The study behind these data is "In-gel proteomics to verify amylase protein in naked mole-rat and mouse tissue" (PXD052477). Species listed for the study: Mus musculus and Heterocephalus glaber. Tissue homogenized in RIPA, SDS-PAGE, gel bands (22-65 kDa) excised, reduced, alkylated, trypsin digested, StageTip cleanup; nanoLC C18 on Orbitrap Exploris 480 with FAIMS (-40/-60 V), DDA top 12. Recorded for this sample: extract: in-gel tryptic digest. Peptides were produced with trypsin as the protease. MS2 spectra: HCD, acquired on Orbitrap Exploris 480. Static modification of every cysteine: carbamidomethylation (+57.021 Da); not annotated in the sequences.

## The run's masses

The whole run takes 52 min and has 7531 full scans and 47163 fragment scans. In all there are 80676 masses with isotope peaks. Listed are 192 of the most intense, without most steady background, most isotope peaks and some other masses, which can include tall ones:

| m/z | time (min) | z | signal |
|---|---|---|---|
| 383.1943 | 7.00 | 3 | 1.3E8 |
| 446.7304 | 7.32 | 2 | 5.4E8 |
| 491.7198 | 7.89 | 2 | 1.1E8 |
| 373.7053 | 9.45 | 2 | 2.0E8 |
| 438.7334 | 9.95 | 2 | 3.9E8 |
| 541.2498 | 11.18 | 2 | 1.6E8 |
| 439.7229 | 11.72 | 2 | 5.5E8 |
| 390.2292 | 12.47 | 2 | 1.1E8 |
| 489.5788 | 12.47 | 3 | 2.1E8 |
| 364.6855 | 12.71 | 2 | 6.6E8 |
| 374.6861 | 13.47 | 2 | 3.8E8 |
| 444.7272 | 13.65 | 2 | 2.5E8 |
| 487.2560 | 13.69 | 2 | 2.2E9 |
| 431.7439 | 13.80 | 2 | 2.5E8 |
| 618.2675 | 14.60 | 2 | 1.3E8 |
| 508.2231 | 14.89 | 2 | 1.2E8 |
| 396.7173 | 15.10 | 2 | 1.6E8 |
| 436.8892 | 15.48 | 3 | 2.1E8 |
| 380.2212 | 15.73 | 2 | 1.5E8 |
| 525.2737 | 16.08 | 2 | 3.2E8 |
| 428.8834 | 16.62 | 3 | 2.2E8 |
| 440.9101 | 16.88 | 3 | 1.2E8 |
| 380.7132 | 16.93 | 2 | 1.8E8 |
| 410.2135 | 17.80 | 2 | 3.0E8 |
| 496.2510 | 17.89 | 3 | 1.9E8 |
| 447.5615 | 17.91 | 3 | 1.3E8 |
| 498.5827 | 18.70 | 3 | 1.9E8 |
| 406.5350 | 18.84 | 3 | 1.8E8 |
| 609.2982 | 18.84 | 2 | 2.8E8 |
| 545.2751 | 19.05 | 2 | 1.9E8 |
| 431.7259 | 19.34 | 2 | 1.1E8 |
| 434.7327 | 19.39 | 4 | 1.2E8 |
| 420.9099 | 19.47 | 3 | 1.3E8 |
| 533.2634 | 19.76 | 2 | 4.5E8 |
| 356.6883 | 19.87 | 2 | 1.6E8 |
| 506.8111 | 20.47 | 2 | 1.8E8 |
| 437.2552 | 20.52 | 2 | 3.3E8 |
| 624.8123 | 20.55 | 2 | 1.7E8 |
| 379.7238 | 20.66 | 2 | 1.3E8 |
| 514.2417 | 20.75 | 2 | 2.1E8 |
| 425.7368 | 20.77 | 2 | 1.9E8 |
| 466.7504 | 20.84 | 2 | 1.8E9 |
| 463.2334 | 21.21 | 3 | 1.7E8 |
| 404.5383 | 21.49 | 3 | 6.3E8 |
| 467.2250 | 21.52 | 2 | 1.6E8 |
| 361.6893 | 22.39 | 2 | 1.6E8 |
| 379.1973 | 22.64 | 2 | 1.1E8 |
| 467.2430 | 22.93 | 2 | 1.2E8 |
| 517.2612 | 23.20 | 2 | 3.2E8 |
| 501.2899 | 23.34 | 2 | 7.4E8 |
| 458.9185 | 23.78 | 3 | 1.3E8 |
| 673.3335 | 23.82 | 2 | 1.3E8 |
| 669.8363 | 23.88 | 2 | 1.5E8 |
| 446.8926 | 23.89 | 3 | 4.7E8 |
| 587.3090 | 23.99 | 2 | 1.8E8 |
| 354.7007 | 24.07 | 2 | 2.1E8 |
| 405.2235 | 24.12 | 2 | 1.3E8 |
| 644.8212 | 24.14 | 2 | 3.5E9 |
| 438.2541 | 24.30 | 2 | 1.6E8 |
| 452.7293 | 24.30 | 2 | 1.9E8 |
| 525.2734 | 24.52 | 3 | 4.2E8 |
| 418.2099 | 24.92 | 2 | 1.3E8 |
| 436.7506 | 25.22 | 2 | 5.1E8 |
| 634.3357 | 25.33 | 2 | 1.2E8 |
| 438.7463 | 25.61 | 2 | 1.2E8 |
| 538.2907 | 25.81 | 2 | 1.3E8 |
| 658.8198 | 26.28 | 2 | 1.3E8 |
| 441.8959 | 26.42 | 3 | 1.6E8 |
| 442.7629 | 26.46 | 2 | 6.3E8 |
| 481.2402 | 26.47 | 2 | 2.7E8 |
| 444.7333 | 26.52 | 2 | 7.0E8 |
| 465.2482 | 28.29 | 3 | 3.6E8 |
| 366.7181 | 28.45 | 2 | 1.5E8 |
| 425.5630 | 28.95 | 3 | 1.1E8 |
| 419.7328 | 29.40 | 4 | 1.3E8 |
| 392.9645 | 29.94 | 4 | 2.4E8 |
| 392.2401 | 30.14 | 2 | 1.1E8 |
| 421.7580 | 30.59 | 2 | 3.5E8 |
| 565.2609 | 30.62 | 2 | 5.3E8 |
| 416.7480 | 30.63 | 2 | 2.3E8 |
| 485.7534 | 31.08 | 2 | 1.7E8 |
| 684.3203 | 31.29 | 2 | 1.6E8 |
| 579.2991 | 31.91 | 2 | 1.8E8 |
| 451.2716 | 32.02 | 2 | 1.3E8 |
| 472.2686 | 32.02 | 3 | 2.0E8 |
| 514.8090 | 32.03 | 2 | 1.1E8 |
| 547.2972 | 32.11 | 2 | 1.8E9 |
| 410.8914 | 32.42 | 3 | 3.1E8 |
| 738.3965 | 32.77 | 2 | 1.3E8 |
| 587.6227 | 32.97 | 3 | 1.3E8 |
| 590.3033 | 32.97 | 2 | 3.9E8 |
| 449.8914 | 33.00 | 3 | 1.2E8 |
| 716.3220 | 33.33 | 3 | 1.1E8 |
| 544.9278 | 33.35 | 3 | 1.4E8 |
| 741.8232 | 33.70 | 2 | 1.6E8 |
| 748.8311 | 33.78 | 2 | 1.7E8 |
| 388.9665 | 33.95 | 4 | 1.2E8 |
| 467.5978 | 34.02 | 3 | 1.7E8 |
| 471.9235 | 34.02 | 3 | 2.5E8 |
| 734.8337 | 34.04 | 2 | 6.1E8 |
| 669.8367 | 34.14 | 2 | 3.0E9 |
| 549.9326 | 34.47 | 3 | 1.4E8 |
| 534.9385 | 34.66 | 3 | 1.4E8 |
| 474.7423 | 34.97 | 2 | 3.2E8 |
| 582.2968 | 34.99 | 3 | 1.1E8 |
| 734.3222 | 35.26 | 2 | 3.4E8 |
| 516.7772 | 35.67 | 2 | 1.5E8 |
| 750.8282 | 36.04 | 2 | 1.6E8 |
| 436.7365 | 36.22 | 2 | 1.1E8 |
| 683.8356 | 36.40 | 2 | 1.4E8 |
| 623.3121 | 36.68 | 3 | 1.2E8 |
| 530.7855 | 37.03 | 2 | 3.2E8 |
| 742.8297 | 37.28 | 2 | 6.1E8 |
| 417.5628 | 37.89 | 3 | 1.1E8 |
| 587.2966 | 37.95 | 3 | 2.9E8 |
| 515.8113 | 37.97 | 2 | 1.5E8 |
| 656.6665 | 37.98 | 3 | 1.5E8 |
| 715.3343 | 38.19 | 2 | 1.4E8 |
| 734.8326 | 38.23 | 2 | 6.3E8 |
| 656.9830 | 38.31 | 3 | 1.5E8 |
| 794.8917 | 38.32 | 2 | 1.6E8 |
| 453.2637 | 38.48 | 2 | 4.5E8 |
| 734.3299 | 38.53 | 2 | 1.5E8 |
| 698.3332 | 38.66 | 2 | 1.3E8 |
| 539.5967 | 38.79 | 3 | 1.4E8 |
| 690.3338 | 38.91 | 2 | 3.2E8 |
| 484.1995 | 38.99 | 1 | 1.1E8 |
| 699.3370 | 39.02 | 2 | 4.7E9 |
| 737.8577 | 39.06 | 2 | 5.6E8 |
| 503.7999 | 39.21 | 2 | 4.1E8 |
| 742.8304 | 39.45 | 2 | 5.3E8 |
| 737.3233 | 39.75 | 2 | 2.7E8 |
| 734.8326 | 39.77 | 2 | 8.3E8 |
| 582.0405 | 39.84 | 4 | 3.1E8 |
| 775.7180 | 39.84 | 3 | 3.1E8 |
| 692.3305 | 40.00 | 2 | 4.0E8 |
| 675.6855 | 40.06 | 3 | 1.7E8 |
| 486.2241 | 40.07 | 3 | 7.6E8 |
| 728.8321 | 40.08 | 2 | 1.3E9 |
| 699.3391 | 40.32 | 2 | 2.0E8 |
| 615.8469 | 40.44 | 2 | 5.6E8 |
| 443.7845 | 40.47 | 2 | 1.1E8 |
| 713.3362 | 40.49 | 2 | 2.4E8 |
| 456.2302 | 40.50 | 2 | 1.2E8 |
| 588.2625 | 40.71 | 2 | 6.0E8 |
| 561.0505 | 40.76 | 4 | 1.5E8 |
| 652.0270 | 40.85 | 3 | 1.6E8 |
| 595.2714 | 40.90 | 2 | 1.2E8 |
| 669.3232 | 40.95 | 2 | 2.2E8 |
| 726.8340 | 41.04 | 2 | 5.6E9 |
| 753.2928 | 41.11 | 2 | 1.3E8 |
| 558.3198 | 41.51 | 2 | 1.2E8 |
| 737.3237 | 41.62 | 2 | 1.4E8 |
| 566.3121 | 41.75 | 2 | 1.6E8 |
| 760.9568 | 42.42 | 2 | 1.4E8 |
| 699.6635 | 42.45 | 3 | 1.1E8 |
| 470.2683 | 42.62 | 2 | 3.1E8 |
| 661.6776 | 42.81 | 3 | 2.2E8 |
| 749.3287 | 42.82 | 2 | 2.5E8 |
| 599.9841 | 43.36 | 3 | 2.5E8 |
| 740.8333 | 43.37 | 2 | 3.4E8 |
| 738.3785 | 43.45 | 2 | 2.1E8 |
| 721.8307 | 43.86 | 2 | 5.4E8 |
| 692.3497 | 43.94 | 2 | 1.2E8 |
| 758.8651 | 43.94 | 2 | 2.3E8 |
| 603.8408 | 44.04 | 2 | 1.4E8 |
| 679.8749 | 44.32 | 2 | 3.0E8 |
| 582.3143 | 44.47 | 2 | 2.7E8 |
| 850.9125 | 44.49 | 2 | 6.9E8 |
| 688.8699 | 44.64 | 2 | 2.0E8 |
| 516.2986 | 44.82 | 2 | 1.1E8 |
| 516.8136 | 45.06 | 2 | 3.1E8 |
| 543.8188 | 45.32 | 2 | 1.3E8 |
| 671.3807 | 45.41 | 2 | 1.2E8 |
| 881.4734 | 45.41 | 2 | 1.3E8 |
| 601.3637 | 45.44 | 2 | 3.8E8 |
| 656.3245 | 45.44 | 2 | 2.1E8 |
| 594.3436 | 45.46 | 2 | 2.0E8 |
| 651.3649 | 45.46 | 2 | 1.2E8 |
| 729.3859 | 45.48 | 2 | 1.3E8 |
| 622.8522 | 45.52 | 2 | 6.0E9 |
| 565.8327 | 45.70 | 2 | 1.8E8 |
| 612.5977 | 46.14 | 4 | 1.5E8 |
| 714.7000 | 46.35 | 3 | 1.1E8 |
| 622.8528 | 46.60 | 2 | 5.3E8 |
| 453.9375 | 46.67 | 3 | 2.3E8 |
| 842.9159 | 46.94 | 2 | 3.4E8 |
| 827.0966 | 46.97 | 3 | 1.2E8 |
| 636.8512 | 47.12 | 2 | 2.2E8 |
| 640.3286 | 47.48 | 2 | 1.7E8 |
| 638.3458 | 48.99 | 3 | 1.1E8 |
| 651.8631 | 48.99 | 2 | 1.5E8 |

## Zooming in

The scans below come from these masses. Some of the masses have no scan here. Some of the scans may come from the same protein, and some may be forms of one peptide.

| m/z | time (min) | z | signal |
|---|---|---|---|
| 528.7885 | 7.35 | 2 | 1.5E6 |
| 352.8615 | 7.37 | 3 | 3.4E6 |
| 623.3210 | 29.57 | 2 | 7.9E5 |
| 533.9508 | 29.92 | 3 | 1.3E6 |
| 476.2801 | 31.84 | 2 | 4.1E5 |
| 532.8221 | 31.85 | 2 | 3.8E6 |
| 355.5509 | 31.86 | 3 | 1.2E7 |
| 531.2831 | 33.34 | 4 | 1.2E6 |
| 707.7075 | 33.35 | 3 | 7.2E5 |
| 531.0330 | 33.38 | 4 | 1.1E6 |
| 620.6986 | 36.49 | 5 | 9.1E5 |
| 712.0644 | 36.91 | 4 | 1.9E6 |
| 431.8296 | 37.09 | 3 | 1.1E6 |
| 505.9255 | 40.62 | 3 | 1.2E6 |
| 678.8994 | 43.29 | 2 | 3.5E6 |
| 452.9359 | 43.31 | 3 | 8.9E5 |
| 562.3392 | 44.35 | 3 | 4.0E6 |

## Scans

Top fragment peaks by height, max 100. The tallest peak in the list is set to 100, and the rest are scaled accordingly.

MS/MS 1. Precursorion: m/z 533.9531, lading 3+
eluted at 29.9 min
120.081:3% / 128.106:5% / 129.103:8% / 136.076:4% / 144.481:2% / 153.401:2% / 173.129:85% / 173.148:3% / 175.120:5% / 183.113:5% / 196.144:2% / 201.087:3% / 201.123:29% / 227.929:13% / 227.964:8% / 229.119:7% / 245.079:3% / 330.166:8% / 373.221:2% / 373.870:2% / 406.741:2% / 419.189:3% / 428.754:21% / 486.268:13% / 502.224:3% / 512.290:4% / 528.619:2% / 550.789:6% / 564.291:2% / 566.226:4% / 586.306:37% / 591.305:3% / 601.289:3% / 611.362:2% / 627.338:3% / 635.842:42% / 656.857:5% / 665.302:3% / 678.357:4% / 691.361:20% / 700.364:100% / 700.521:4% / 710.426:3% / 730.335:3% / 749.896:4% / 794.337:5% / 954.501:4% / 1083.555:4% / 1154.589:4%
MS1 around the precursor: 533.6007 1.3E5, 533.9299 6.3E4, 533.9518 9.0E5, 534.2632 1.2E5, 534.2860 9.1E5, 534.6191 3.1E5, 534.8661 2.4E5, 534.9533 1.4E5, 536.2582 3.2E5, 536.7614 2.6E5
Peak annotations: 700.364 is y12^2+, 173.129 is a2, 635.842 is y11^2+, 586.306 is y10^2+, 201.123 is b2, 428.754 is y7^2+, 691.361 is y12-H2O^2+, 486.268 is y8^2+, 330.166 is b3, 229.119 is internal VE, 550.789 is y9^2+, 175.120 is y1, 183.113 is b2-H2O, 954.501 is y8-NH3, 1154.589 is y10-NH3, 749.896 is y13^2+, 512.290 is y4-NH3, 245.079 is internal ED, 710.426 is y6-NH3, 201.087 is internal AE, 611.362 is y5-NH3, 373.221 is y3
Peptide matches:
  TVEVAEDEVVRTPR | very high, 99%
Source protein: Protein LYRIC isoform X1 (Mtdh, A0AAX6R0B1, Heterocephalus glaber)

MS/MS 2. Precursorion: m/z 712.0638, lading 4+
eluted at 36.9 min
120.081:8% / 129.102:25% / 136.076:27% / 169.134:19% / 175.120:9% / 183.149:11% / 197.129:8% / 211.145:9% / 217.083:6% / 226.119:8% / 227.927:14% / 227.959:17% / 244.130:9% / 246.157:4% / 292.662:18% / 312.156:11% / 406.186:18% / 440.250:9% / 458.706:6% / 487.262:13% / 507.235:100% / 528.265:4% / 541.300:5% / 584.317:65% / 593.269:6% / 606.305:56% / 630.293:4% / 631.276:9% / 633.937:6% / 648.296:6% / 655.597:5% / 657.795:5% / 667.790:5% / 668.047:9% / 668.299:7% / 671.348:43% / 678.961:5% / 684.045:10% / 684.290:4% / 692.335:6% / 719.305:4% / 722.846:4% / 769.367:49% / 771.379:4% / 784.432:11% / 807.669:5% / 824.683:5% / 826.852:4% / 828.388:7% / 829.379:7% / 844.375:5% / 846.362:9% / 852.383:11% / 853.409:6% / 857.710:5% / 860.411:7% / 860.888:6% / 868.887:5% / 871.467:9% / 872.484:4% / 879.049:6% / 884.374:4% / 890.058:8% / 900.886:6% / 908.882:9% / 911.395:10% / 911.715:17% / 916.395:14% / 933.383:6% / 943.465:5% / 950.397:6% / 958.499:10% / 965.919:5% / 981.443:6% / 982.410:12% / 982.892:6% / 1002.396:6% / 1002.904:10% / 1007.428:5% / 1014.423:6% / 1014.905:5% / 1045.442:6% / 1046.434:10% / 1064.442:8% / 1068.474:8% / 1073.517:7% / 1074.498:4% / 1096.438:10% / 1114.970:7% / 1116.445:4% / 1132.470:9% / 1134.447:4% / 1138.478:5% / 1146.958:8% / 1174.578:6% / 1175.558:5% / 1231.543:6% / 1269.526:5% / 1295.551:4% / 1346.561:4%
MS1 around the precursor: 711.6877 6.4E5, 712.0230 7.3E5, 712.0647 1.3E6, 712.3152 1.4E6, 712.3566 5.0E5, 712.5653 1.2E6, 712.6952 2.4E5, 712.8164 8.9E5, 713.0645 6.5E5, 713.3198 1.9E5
Peak annotations: no assignments
Peptide matches: not identified
A peptide near this m/z would explain some peaks: QKEFDPTITDSSLSPPSQR [z=3] - 175.120 is y1, 487.262 is y4, 584.317 is y5, 648.296 is b5, 671.348 is y6, 784.432 is y7, 871.467 is y8, 958.499 is y9, 1073.517 is y10, 1174.578 is y11, 1175.558 is b10

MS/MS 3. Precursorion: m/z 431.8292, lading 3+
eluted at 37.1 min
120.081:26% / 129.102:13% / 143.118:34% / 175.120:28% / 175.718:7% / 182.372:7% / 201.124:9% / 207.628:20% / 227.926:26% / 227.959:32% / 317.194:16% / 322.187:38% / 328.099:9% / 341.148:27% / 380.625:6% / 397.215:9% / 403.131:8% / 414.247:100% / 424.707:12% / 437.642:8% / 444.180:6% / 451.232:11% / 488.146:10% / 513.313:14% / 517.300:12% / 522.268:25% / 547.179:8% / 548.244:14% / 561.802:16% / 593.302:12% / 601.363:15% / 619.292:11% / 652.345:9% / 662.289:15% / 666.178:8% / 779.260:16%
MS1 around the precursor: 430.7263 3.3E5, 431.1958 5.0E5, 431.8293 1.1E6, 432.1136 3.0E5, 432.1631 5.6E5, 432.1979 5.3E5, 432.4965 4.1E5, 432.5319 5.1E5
Peak annotations: no assignments
Peptide matches: unassigned

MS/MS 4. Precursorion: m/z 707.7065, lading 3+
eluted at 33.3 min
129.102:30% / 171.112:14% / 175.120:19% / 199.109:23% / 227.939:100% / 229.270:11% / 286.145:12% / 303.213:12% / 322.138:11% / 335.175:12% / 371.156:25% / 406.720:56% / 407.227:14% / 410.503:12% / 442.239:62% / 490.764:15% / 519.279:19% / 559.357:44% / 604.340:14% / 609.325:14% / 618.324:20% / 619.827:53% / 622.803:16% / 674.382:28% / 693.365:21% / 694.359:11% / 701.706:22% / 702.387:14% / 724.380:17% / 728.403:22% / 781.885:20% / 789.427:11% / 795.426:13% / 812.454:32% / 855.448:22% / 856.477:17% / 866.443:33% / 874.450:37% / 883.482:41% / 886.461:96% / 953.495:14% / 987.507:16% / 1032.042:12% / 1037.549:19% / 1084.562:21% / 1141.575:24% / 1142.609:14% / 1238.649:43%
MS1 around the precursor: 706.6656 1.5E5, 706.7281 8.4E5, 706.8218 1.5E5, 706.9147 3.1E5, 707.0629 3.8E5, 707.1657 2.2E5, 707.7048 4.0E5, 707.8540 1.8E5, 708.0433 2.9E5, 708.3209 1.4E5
Peak annotations: 886.461 is y8, 442.239 is b8^2+, 406.720 is b7^2+, 619.827 is y12^2+, 559.357 is y5, 1238.649 is y12, 883.482 is b8, 866.443 is b8-NH3, 674.382 is y6, 1141.575 is y11, 199.109 is internal PT, 701.706 is precursor-H2O^3+, 1084.562 is y10, 618.324 is b12^2+, 781.885 is b15^2+, 519.279 is b10^2+, 1037.549 is b10, 175.120 is y1, 724.380 is b14^2+, 987.507 is y9, 490.764 is b9^2+, 171.112 is internal AV, 609.325 is b12-H2O^2+, 795.426 is b7-NH3, 286.145 is b4^2+
Peptide matches:
  RREEAVAAPGPTPDDSALLR | very high, 99%
Source protein: Protein LYRIC isoform X1 (Mtdh, A0AAX6R0B1, Heterocephalus glaber)

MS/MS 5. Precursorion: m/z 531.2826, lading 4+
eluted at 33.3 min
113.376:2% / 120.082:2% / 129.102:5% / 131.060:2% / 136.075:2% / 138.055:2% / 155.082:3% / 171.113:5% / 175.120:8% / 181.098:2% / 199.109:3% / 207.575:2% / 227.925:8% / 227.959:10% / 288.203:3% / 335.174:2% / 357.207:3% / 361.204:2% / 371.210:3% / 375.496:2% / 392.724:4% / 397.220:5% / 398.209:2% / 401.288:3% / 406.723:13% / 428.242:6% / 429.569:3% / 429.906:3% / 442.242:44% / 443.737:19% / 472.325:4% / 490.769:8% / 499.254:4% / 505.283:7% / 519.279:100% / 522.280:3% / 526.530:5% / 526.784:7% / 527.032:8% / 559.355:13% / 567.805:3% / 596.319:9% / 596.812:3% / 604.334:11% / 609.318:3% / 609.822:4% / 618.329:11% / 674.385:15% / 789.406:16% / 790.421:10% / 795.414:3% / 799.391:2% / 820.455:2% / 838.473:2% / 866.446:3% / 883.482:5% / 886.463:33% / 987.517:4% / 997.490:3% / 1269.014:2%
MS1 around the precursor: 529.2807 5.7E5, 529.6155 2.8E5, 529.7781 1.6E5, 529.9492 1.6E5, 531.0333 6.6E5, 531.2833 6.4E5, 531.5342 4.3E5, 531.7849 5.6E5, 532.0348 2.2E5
Peak annotations: 519.279 is b10^2+, 442.242 is b8^2+, 886.463 is y8, 443.737 is y8^2+, 789.406 is y7, 674.385 is y6, 559.355 is y5, 406.723 is b7^2+, 618.329 is b12^2+, 490.769 is b9^2+, 175.120 is y1, 527.032 is precursor-H2O^4+ iso2, 526.784 is precursor-H2O^4+ iso1, 526.530 is precursor-H2O^4+, 171.113 is internal AV, 883.482 is b8, 987.517 is y9, 472.325 is y4, 609.822 is b12-NH3^2+, 288.203 is y2, 199.109 is internal PT, 401.288 is y3, 567.805 is b11^2+, 609.318 is b12-H2O^2+, 795.414 is b7-NH3, 866.446 is b8-NH3, 371.210 is b6^2+, 155.082 is internal PG, 181.098 is internal PT-H2O, 398.209 is b7-NH3^2+
Peptide matches:
  RREEAVAAPGPTPDDSALLR isolated at M+1 | very high, 99%
Source protein: Protein LYRIC isoform X1 (Mtdh, A0AAX6R0B1, Heterocephalus glaber)

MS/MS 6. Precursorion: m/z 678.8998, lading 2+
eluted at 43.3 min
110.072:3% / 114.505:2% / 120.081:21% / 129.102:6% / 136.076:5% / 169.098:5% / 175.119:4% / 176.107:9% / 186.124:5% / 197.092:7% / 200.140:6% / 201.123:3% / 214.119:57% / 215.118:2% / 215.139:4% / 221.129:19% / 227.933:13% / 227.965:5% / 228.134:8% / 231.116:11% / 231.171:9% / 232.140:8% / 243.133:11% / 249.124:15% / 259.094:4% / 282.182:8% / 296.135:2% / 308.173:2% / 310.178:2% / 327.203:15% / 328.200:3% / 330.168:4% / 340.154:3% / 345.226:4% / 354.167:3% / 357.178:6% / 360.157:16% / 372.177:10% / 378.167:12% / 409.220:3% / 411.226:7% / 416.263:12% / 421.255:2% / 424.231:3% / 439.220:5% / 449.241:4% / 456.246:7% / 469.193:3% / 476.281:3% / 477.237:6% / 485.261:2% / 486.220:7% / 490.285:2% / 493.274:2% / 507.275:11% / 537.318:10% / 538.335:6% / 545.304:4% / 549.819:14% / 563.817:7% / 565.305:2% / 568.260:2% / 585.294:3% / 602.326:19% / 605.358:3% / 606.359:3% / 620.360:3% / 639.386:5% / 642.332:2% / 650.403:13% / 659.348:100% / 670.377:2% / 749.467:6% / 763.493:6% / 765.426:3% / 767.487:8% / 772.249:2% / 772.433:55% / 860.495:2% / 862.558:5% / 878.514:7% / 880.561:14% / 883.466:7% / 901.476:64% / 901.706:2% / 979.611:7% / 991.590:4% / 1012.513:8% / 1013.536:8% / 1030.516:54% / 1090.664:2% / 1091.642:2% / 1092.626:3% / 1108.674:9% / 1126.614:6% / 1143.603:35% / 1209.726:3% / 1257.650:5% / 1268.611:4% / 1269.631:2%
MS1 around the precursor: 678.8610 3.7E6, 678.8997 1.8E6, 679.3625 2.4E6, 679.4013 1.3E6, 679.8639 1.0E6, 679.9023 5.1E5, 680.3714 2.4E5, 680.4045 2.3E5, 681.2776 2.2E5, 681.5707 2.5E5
Peak annotations: 120.081 is imm(F), 221.129 is a2, 360.157 is b3-H2O, 249.124 is b2, 880.561 is y8, 378.167 is b3, 231.116 is b2-H2O, 507.275 is b9^2+, 1108.674 is y10, 231.171 is y2, 767.487 is y7, 1013.536 is b9, 563.817 is b10^2+, 1126.614 is b10, 538.335 is y5, 749.467 is y7-H2O, 477.237 is b4, 639.386 is y6, 862.558 is y8-H2O, 449.241 is a4, 330.168 is internal TEV, 110.072 is imm(H), 605.358 is y11^2+, 409.220 is internal THGL, 424.231 is internal KTHG, 620.360 is b11^2+, 1209.726 is y11, 1090.664 is y10-H2O, 670.377 is precursor-NH3^2+, 421.255 is internal HGLL, 1091.642 is y10-NH3, 296.135 is internal THG, 308.173 is internal HGL
Peptide matches:
  FTEVLKTHGLLV | very high, 99%
Source protein: Large ribosomal subunit protein uL13 (RPL13A, A0A0N8ETI8, Heterocephalus glaber)
Likely interfering peptide: VNLEELGGEALGR [z=2] - 175.119 is y1, 214.119 is b2, 232.140 is y2, 327.203 is b3, 345.226 is y3, 416.263 is y4, 456.246 is b4, 545.304 is y5, 602.326 is y6, 659.348 is y7, 772.433 is y8, 901.476 is y9, 1030.516 is y10, 1143.603 is y11, 1257.650 is y12

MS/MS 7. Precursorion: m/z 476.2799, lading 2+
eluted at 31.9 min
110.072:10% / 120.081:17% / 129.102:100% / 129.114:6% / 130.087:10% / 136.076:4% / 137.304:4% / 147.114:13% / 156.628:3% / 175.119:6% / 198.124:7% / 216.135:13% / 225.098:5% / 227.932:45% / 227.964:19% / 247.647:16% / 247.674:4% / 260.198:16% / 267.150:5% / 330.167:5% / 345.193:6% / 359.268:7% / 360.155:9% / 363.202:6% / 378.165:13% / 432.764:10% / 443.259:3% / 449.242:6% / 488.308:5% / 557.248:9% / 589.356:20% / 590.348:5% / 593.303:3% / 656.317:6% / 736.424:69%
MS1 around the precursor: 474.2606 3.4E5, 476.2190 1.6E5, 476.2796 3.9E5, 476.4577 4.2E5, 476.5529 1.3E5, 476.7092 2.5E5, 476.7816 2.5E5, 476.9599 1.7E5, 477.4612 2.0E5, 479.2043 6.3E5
Peak annotations: 129.102 is y1-H2O, 736.424 is y6, 589.356 is y5, 120.081 is imm(F), 260.198 is y2, 378.165 is internal FTE, 147.114 is y1, 216.135 is b2, 130.087 is y1-NH3, 432.764 is y7^2+, 360.155 is internal FTE-H2O, 198.124 is b2-H2O, 359.268 is y3, 345.193 is b3-H2O, 363.202 is b3, 330.167 is internal TEV, 488.308 is y4, 593.303 is b5
Peptide matches:
  SKFTEVLK | very high, 99%
Source protein: Large ribosomal subunit protein uL13 (RPL13A, A0A0N8ETI8, Heterocephalus glaber)

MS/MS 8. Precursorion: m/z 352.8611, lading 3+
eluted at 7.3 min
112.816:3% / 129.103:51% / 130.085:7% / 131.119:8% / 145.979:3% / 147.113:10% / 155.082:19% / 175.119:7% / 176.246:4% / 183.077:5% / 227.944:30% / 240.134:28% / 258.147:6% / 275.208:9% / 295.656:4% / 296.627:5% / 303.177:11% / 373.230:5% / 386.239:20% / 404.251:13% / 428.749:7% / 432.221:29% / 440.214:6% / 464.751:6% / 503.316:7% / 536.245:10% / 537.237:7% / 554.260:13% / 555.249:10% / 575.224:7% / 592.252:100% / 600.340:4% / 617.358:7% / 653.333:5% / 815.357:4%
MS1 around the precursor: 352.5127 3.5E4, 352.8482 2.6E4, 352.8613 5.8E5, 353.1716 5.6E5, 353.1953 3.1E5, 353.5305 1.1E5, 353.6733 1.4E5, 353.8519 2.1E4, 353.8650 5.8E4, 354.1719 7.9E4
Peak annotations: 129.103 is y1-H2O, 386.239 is y3-H2O, 155.082 is a2, 554.260 is b5, 404.251 is y3, 147.113 is y1, 536.245 is b5-H2O, 275.208 is y2, 503.316 is y4, 428.749 is y7-H2O^2+, 537.237 is b5-NH3, 617.358 is y5, 130.085 is y1-NH3, 464.751 is y8-NH3^2+, 440.214 is b4, 373.230 is y6^2+, 183.077 is b2, 653.333 is b6, 600.340 is y5-NH3
Peptide matches:
  [-17.0265]-QAEKNVEKK | very high, 99%
Source protein: Large ribosomal subunit protein uL13 (RPL13A, A0A0N8ETI8, Heterocephalus glaber)

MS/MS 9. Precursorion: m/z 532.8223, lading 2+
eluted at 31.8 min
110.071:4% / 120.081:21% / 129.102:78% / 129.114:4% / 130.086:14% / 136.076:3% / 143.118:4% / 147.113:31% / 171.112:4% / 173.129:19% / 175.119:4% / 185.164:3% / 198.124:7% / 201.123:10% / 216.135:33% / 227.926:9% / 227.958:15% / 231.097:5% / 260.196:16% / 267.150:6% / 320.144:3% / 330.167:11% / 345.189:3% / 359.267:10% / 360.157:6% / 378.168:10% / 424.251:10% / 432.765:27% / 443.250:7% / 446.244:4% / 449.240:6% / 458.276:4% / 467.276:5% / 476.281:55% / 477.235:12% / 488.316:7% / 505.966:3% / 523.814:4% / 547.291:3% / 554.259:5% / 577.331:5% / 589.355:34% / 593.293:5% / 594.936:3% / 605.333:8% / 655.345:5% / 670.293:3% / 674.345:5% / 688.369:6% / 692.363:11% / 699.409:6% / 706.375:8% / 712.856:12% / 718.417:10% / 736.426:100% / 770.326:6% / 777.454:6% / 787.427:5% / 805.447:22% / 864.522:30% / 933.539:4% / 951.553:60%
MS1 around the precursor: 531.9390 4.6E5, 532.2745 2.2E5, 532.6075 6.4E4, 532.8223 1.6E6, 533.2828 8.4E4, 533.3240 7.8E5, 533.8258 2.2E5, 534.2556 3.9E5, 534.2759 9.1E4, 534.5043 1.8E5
Relative to scan 7, this peptide measures about 113.08 Da heavier. The two peak together, so the shorter may have broken off the longer in the ion source. Shared peaks include scan 7's y1, y2, y3, y4, y5, y6 and y7^2+. Shifted by that mass: that scan's b3 to 476.281 (b4 here), b5 to 706.375 (b6 here).
Peak annotations: 736.426 is y6, 129.102 is y1-H2O, 951.553 is y8, 476.281 is b4, 589.355 is y5, 216.135 is internal SK, 147.113 is y1, 864.522 is y7, 432.765 is y7^2+, 805.447 is b7, 120.081 is imm(F), 173.129 is a2, 260.196 is y2, 130.086 is y1-NH3, 477.235 is internal FTEV, 330.167 is internal TEV, 359.267 is y3, 378.168 is internal FTE, 424.251 is y7-NH3^2+, 201.123 is b2, 718.417 is y6-H2O, 706.375 is b6, 488.316 is y4, 443.250 is internal TEVL, 198.124 is internal SK-H2O, 360.157 is internal FTE-H2O, 688.369 is b6-H2O, 777.454 is a7, 787.427 is b7-H2O, 231.097 is internal TE, 467.276 is y8-H2O^2+, 577.331 is b5, 458.276 is b4-H2O, 933.539 is y8-H2O, 523.814 is precursor-H2O^2+
Peptide matches:
  ISKFTEVLK | very high, 99%
Source protein: Large ribosomal subunit protein uL13 (RPL13A, A0A0N8ETI8, Heterocephalus glaber)

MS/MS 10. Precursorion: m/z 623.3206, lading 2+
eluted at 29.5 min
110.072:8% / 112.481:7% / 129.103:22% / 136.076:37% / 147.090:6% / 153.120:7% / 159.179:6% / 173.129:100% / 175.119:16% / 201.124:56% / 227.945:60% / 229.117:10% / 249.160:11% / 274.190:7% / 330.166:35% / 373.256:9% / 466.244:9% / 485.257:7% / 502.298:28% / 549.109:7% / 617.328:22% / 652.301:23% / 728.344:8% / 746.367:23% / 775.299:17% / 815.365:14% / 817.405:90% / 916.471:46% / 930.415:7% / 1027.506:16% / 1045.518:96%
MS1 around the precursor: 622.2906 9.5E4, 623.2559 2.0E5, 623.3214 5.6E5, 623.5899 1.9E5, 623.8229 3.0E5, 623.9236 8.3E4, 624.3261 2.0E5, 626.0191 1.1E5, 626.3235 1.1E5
Compared with scan 1, the neutral mass is about 354.21 Da lighter. Recurring here: that scan's b2, b3 and y1.
Peak annotations: 173.129 is a2, 1045.518 is y9, 817.405 is y7, 201.124 is b2, 916.471 is y8, 330.166 is b3, 502.298 is y4, 746.367 is y6, 617.328 is y5, 1027.506 is y9-H2O, 175.119 is y1, 229.117 is internal VE, 373.256 is y3, 274.190 is y2
Peptide matches:
  TVEVAEDEVVR | very high, 99%
Source protein: Protein LYRIC isoform X1 (Mtdh, A0AAX6R0B1, Heterocephalus glaber)

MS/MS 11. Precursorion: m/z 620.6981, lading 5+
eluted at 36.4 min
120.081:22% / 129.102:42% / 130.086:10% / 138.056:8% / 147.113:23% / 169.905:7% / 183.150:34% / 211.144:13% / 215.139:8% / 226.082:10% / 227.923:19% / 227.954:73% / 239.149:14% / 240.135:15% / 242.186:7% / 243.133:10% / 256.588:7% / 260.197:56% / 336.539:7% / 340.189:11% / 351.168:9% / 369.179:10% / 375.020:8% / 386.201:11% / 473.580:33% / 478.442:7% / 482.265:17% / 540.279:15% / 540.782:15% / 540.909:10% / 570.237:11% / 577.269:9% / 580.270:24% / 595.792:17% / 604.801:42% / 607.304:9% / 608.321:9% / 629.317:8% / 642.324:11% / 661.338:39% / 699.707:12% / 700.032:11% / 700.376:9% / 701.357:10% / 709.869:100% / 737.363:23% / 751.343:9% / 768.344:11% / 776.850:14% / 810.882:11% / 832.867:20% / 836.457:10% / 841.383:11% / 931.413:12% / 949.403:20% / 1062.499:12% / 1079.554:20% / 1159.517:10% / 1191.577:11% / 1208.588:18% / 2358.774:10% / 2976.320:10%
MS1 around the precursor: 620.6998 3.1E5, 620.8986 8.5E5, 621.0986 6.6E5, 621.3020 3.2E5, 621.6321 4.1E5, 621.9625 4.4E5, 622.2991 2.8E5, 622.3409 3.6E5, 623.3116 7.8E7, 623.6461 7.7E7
Peak annotations: no assignments
Peptide matches: no confident match

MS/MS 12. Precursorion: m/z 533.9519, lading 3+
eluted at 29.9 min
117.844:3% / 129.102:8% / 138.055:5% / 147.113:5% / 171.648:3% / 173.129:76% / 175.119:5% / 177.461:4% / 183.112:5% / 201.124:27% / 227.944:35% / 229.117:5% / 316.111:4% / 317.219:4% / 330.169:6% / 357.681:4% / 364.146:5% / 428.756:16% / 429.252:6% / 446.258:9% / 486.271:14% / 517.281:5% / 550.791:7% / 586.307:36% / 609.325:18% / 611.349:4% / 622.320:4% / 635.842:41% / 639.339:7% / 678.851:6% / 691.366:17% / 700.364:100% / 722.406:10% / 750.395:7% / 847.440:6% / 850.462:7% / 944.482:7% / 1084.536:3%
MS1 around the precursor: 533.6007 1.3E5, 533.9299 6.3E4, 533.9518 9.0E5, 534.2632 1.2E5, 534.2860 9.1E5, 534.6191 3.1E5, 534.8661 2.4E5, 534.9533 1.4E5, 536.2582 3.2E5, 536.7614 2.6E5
The same precursor as scan 1 and at about the same time. The peaks in common include that scan's b3, y1, y7^2+, y8^2+, y9^2+, y10^2+, y11^2+ and y12^2+.
Peak annotations: 700.364 is y12^2+, 173.129 is a2, 635.842 is y11^2+, 586.307 is y10^2+, 201.124 is b2, 691.366 is y12-H2O^2+, 428.756 is y7^2+, 486.271 is y8^2+, 550.791 is y9^2+, 330.169 is b3, 183.112 is b2-H2O, 175.119 is y1, 229.117 is internal VE
Peptide matches:
  TVEVAEDEVVRTPR | very high, 99%
Source protein: Protein LYRIC isoform X1 (Mtdh, A0AAX6R0B1, Heterocephalus glaber)

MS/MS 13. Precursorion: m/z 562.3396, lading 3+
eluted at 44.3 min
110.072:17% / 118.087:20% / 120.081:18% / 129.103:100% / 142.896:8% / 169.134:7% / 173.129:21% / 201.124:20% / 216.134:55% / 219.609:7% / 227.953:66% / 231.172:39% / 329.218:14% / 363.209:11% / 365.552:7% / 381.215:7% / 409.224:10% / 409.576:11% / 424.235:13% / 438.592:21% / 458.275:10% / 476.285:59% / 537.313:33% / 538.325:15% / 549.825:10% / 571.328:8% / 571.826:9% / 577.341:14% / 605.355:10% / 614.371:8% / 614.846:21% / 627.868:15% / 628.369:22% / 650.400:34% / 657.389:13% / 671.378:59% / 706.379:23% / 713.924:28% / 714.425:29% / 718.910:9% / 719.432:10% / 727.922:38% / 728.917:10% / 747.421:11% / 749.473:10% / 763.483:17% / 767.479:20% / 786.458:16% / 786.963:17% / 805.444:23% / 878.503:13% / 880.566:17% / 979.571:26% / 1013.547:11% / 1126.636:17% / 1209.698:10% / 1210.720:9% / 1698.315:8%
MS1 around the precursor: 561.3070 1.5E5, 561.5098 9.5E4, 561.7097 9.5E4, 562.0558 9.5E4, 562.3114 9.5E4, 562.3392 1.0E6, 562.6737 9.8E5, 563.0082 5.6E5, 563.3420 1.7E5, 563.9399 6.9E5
Compared with scan 6, the neutral mass is about 328.21 Da heavier. The peaks in common include scan 6's y2, y5, y7, y8 and y11^2+. Shifted by that mass, divided by the ion's charge: scan 6's b2 to 577.341 (b5 here), b3 to 706.379 (b6 here), b4 to 805.444 (b7 here), b9^2+ to 671.378 (b12^2+ here), b10^2+ to 727.922 (b13^2+ here).
Peak annotations: 671.378 is b12^2+, 476.285 is b4, 216.134 is internal SK, 231.172 is y2, 727.922 is b13^2+, 805.444 is b7, 706.379 is b6, 173.129 is a2, 118.087 is y1, 201.124 is b2, 767.479 is y7, 120.081 is imm(F), 786.963 is y14^2+ iso1, 880.566 is y8, 110.072 is imm(H), 786.458 is y14^2+, 538.325 is y5, 329.218 is b3, 577.341 is b5, 749.473 is y7-H2O, 1209.698 is y11, 605.355 is y11^2+, 458.275 is b4-H2O, 718.910 is b13-H2O^2+
Peptide matches:
  ISKFTEVLKTHGLLV | very high, 99%
Source protein: Large ribosomal subunit protein uL13 (RPL13A, A0A0N8ETI8, Heterocephalus glaber)

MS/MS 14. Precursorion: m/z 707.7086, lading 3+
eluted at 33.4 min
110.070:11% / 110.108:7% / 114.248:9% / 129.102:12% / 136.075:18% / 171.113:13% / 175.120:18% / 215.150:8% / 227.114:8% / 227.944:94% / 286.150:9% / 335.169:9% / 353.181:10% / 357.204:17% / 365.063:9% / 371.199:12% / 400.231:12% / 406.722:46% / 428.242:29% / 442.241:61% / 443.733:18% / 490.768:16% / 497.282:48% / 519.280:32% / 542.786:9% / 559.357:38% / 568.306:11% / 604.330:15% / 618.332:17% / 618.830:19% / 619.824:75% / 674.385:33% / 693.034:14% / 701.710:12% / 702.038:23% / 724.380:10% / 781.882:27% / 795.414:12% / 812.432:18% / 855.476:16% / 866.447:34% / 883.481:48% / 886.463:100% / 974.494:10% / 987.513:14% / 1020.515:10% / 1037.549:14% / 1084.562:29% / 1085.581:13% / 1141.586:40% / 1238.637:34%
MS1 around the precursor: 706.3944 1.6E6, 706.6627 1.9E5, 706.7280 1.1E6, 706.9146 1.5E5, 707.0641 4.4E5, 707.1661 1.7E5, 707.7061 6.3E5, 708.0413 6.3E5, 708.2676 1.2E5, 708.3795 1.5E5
Same precursor as scan 4 and at about the same time. Shared peaks include that scan's y5, y6, y8, y9, y10, y11, y12 and y12^2+.
Peak annotations: 886.463 is y8, 619.824 is y12^2+, 442.241 is b8^2+, 883.481 is b8, 406.722 is b7^2+, 1141.586 is y11, 559.357 is y5, 866.447 is b8-NH3, 1238.637 is y12, 674.385 is y6, 519.280 is b10^2+, 1084.562 is y10, 781.882 is b15^2+, 702.038 is precursor-NH3^3+, 618.830 is b12^2+ iso1, 175.120 is y1, 443.733 is y8^2+, 812.432 is b7, 618.332 is b12^2+, 490.768 is b9^2+, 855.476 is a8, 1037.549 is b10, 987.513 is y9, 171.113 is internal AV, 701.710 is precursor-H2O^3+, 371.199 is b6^2+, 795.414 is b7-NH3, 974.494 is y19-NH3^2+, 353.181 is internal PGPT, 1020.515 is b10-NH3, 286.150 is b4^2+, 542.786 is y10^2+
Peptide matches:
  RREEAVAAPGPTPDDSALLR | very high, 99%
Source protein: Protein LYRIC isoform X1 (Mtdh, A0AAX6R0B1, Heterocephalus glaber)

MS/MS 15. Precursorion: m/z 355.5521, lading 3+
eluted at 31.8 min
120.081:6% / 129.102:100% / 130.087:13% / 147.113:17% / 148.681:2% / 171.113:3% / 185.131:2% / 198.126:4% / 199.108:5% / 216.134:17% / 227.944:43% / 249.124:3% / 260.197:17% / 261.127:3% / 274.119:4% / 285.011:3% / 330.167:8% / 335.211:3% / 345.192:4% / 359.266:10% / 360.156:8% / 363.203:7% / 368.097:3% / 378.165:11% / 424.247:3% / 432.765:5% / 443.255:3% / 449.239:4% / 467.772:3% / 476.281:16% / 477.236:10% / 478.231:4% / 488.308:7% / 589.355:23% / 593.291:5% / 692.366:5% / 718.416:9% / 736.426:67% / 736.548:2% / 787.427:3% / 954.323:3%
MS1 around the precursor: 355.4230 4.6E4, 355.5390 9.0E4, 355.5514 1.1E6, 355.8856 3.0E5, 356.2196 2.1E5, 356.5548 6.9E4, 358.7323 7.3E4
The same neutral mass as scan 9, in a different charge state and at about the same time. Recurring here: scan 9's y1, y2, y3, y4, y5, y6 and y7^2+.
Peak annotations: 129.102 is y1-H2O, 736.426 is y6, 589.355 is y5, 147.113 is y1, 216.134 is internal SK, 260.197 is y2, 130.087 is y1-NH3, 378.165 is internal FTE, 477.236 is internal FTEV, 359.266 is y3, 718.416 is y6-H2O, 360.156 is internal FTE-H2O, 330.167 is internal TEV, 488.308 is y4, 363.203 is internal SKF, 120.081 is imm(F), 432.765 is y7^2+, 345.192 is internal SKF-H2O, 198.126 is internal SK-H2O, 249.124 is internal FT, 424.247 is y7-NH3^2+
Peptide matches:
  ISKFTEVLK | very high, 99%
Source protein: Large ribosomal subunit protein uL13 (RPL13A, A0A0N8ETI8, Heterocephalus glaber)

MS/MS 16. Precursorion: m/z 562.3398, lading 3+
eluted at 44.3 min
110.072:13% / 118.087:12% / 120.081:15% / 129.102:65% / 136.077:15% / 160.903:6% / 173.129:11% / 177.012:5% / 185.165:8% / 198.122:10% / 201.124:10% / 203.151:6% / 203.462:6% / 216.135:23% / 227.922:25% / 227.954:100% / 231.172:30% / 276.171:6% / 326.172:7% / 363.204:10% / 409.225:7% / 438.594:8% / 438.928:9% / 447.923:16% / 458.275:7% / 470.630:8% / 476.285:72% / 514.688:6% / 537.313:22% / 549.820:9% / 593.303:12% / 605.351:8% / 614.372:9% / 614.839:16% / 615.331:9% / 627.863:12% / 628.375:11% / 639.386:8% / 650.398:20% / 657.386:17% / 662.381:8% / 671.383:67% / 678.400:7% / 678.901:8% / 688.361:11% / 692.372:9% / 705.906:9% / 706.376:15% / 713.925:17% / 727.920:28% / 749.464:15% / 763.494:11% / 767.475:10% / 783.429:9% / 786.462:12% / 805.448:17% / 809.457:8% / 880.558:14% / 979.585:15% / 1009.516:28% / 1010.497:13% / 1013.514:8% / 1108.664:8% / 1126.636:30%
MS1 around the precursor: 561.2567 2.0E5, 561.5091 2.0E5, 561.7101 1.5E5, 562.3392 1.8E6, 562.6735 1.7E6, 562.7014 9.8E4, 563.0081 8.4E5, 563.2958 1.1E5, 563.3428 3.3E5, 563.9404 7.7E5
The same precursor as scan 13 and at about the same time. Shared peaks include scan 13's b7, b12^2+, b13^2+, y1, y2, y7, y8 and y14^2+.
Peak annotations: 476.285 is b4, 671.383 is b12^2+, 231.172 is y2, 727.920 is b13^2+, 805.448 is b7, 706.376 is b6, 749.464 is y7-H2O, 120.081 is imm(F), 880.558 is y8, 110.072 is imm(H), 118.087 is y1, 786.462 is y14^2+, 688.361 is b6-H2O, 173.129 is a2, 201.124 is b2, 767.475 is y7, 363.204 is internal SKF, 678.901 is y12^2+, 1108.664 is y10, 662.381 is b12-H2O^2+, 639.386 is y6, 458.275 is b4-H2O
Peptide matches:
  ISKFTEVLKTHGLLV | very high, 99%
Source protein: Large ribosomal subunit protein uL13 (RPL13A, A0A0N8ETI8, Heterocephalus glaber)

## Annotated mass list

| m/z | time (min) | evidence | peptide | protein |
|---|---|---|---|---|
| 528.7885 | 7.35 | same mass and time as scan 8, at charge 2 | [-17.0265]-QAEKNVEKK | RPL13A |
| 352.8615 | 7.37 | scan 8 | [-17.0265]-QAEKNVEKK | RPL13A |
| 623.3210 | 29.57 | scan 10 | TVEVAEDEVVR | Mtdh |
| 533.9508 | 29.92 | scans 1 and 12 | TVEVAEDEVVRTPR | Mtdh |
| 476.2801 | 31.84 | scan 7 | SKFTEVLK | RPL13A |
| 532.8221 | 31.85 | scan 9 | ISKFTEVLK | RPL13A |
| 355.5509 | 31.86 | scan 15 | ISKFTEVLK | RPL13A |
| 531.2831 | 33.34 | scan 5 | RREEAVAAPGPTPDDSALLR isolated at M+1 | Mtdh |
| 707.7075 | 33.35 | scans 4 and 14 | RREEAVAAPGPTPDDSALLR | Mtdh |
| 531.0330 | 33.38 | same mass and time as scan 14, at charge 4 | RREEAVAAPGPTPDDSALLR | Mtdh |
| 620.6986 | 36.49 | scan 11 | not assigned | - |
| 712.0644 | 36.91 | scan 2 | not assigned | - |
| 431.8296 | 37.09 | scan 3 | not assigned | - |
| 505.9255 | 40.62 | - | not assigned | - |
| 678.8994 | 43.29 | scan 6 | FTEVLKTHGLLV | RPL13A |
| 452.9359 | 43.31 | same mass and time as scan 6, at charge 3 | FTEVLKTHGLLV | RPL13A |
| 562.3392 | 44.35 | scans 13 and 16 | ISKFTEVLKTHGLLV | RPL13A |

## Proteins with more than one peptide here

- Scans 1, 4, 5, 10, 12 and 14: 3 peptides of Protein LYRIC isoform X1 (Mtdh, A0AAX6R0B1, Heterocephalus glaber). These scans cover residues 88-107 and 132-145 of its 611 residues.
- Scans 6, 7, 8, 9, 13, 15 and 16: 5 peptides of Large ribosomal subunit protein uL13 (RPL13A, A0A0N8ETI8, Heterocephalus glaber). These scans cover residues 180-203 of its 203 residues.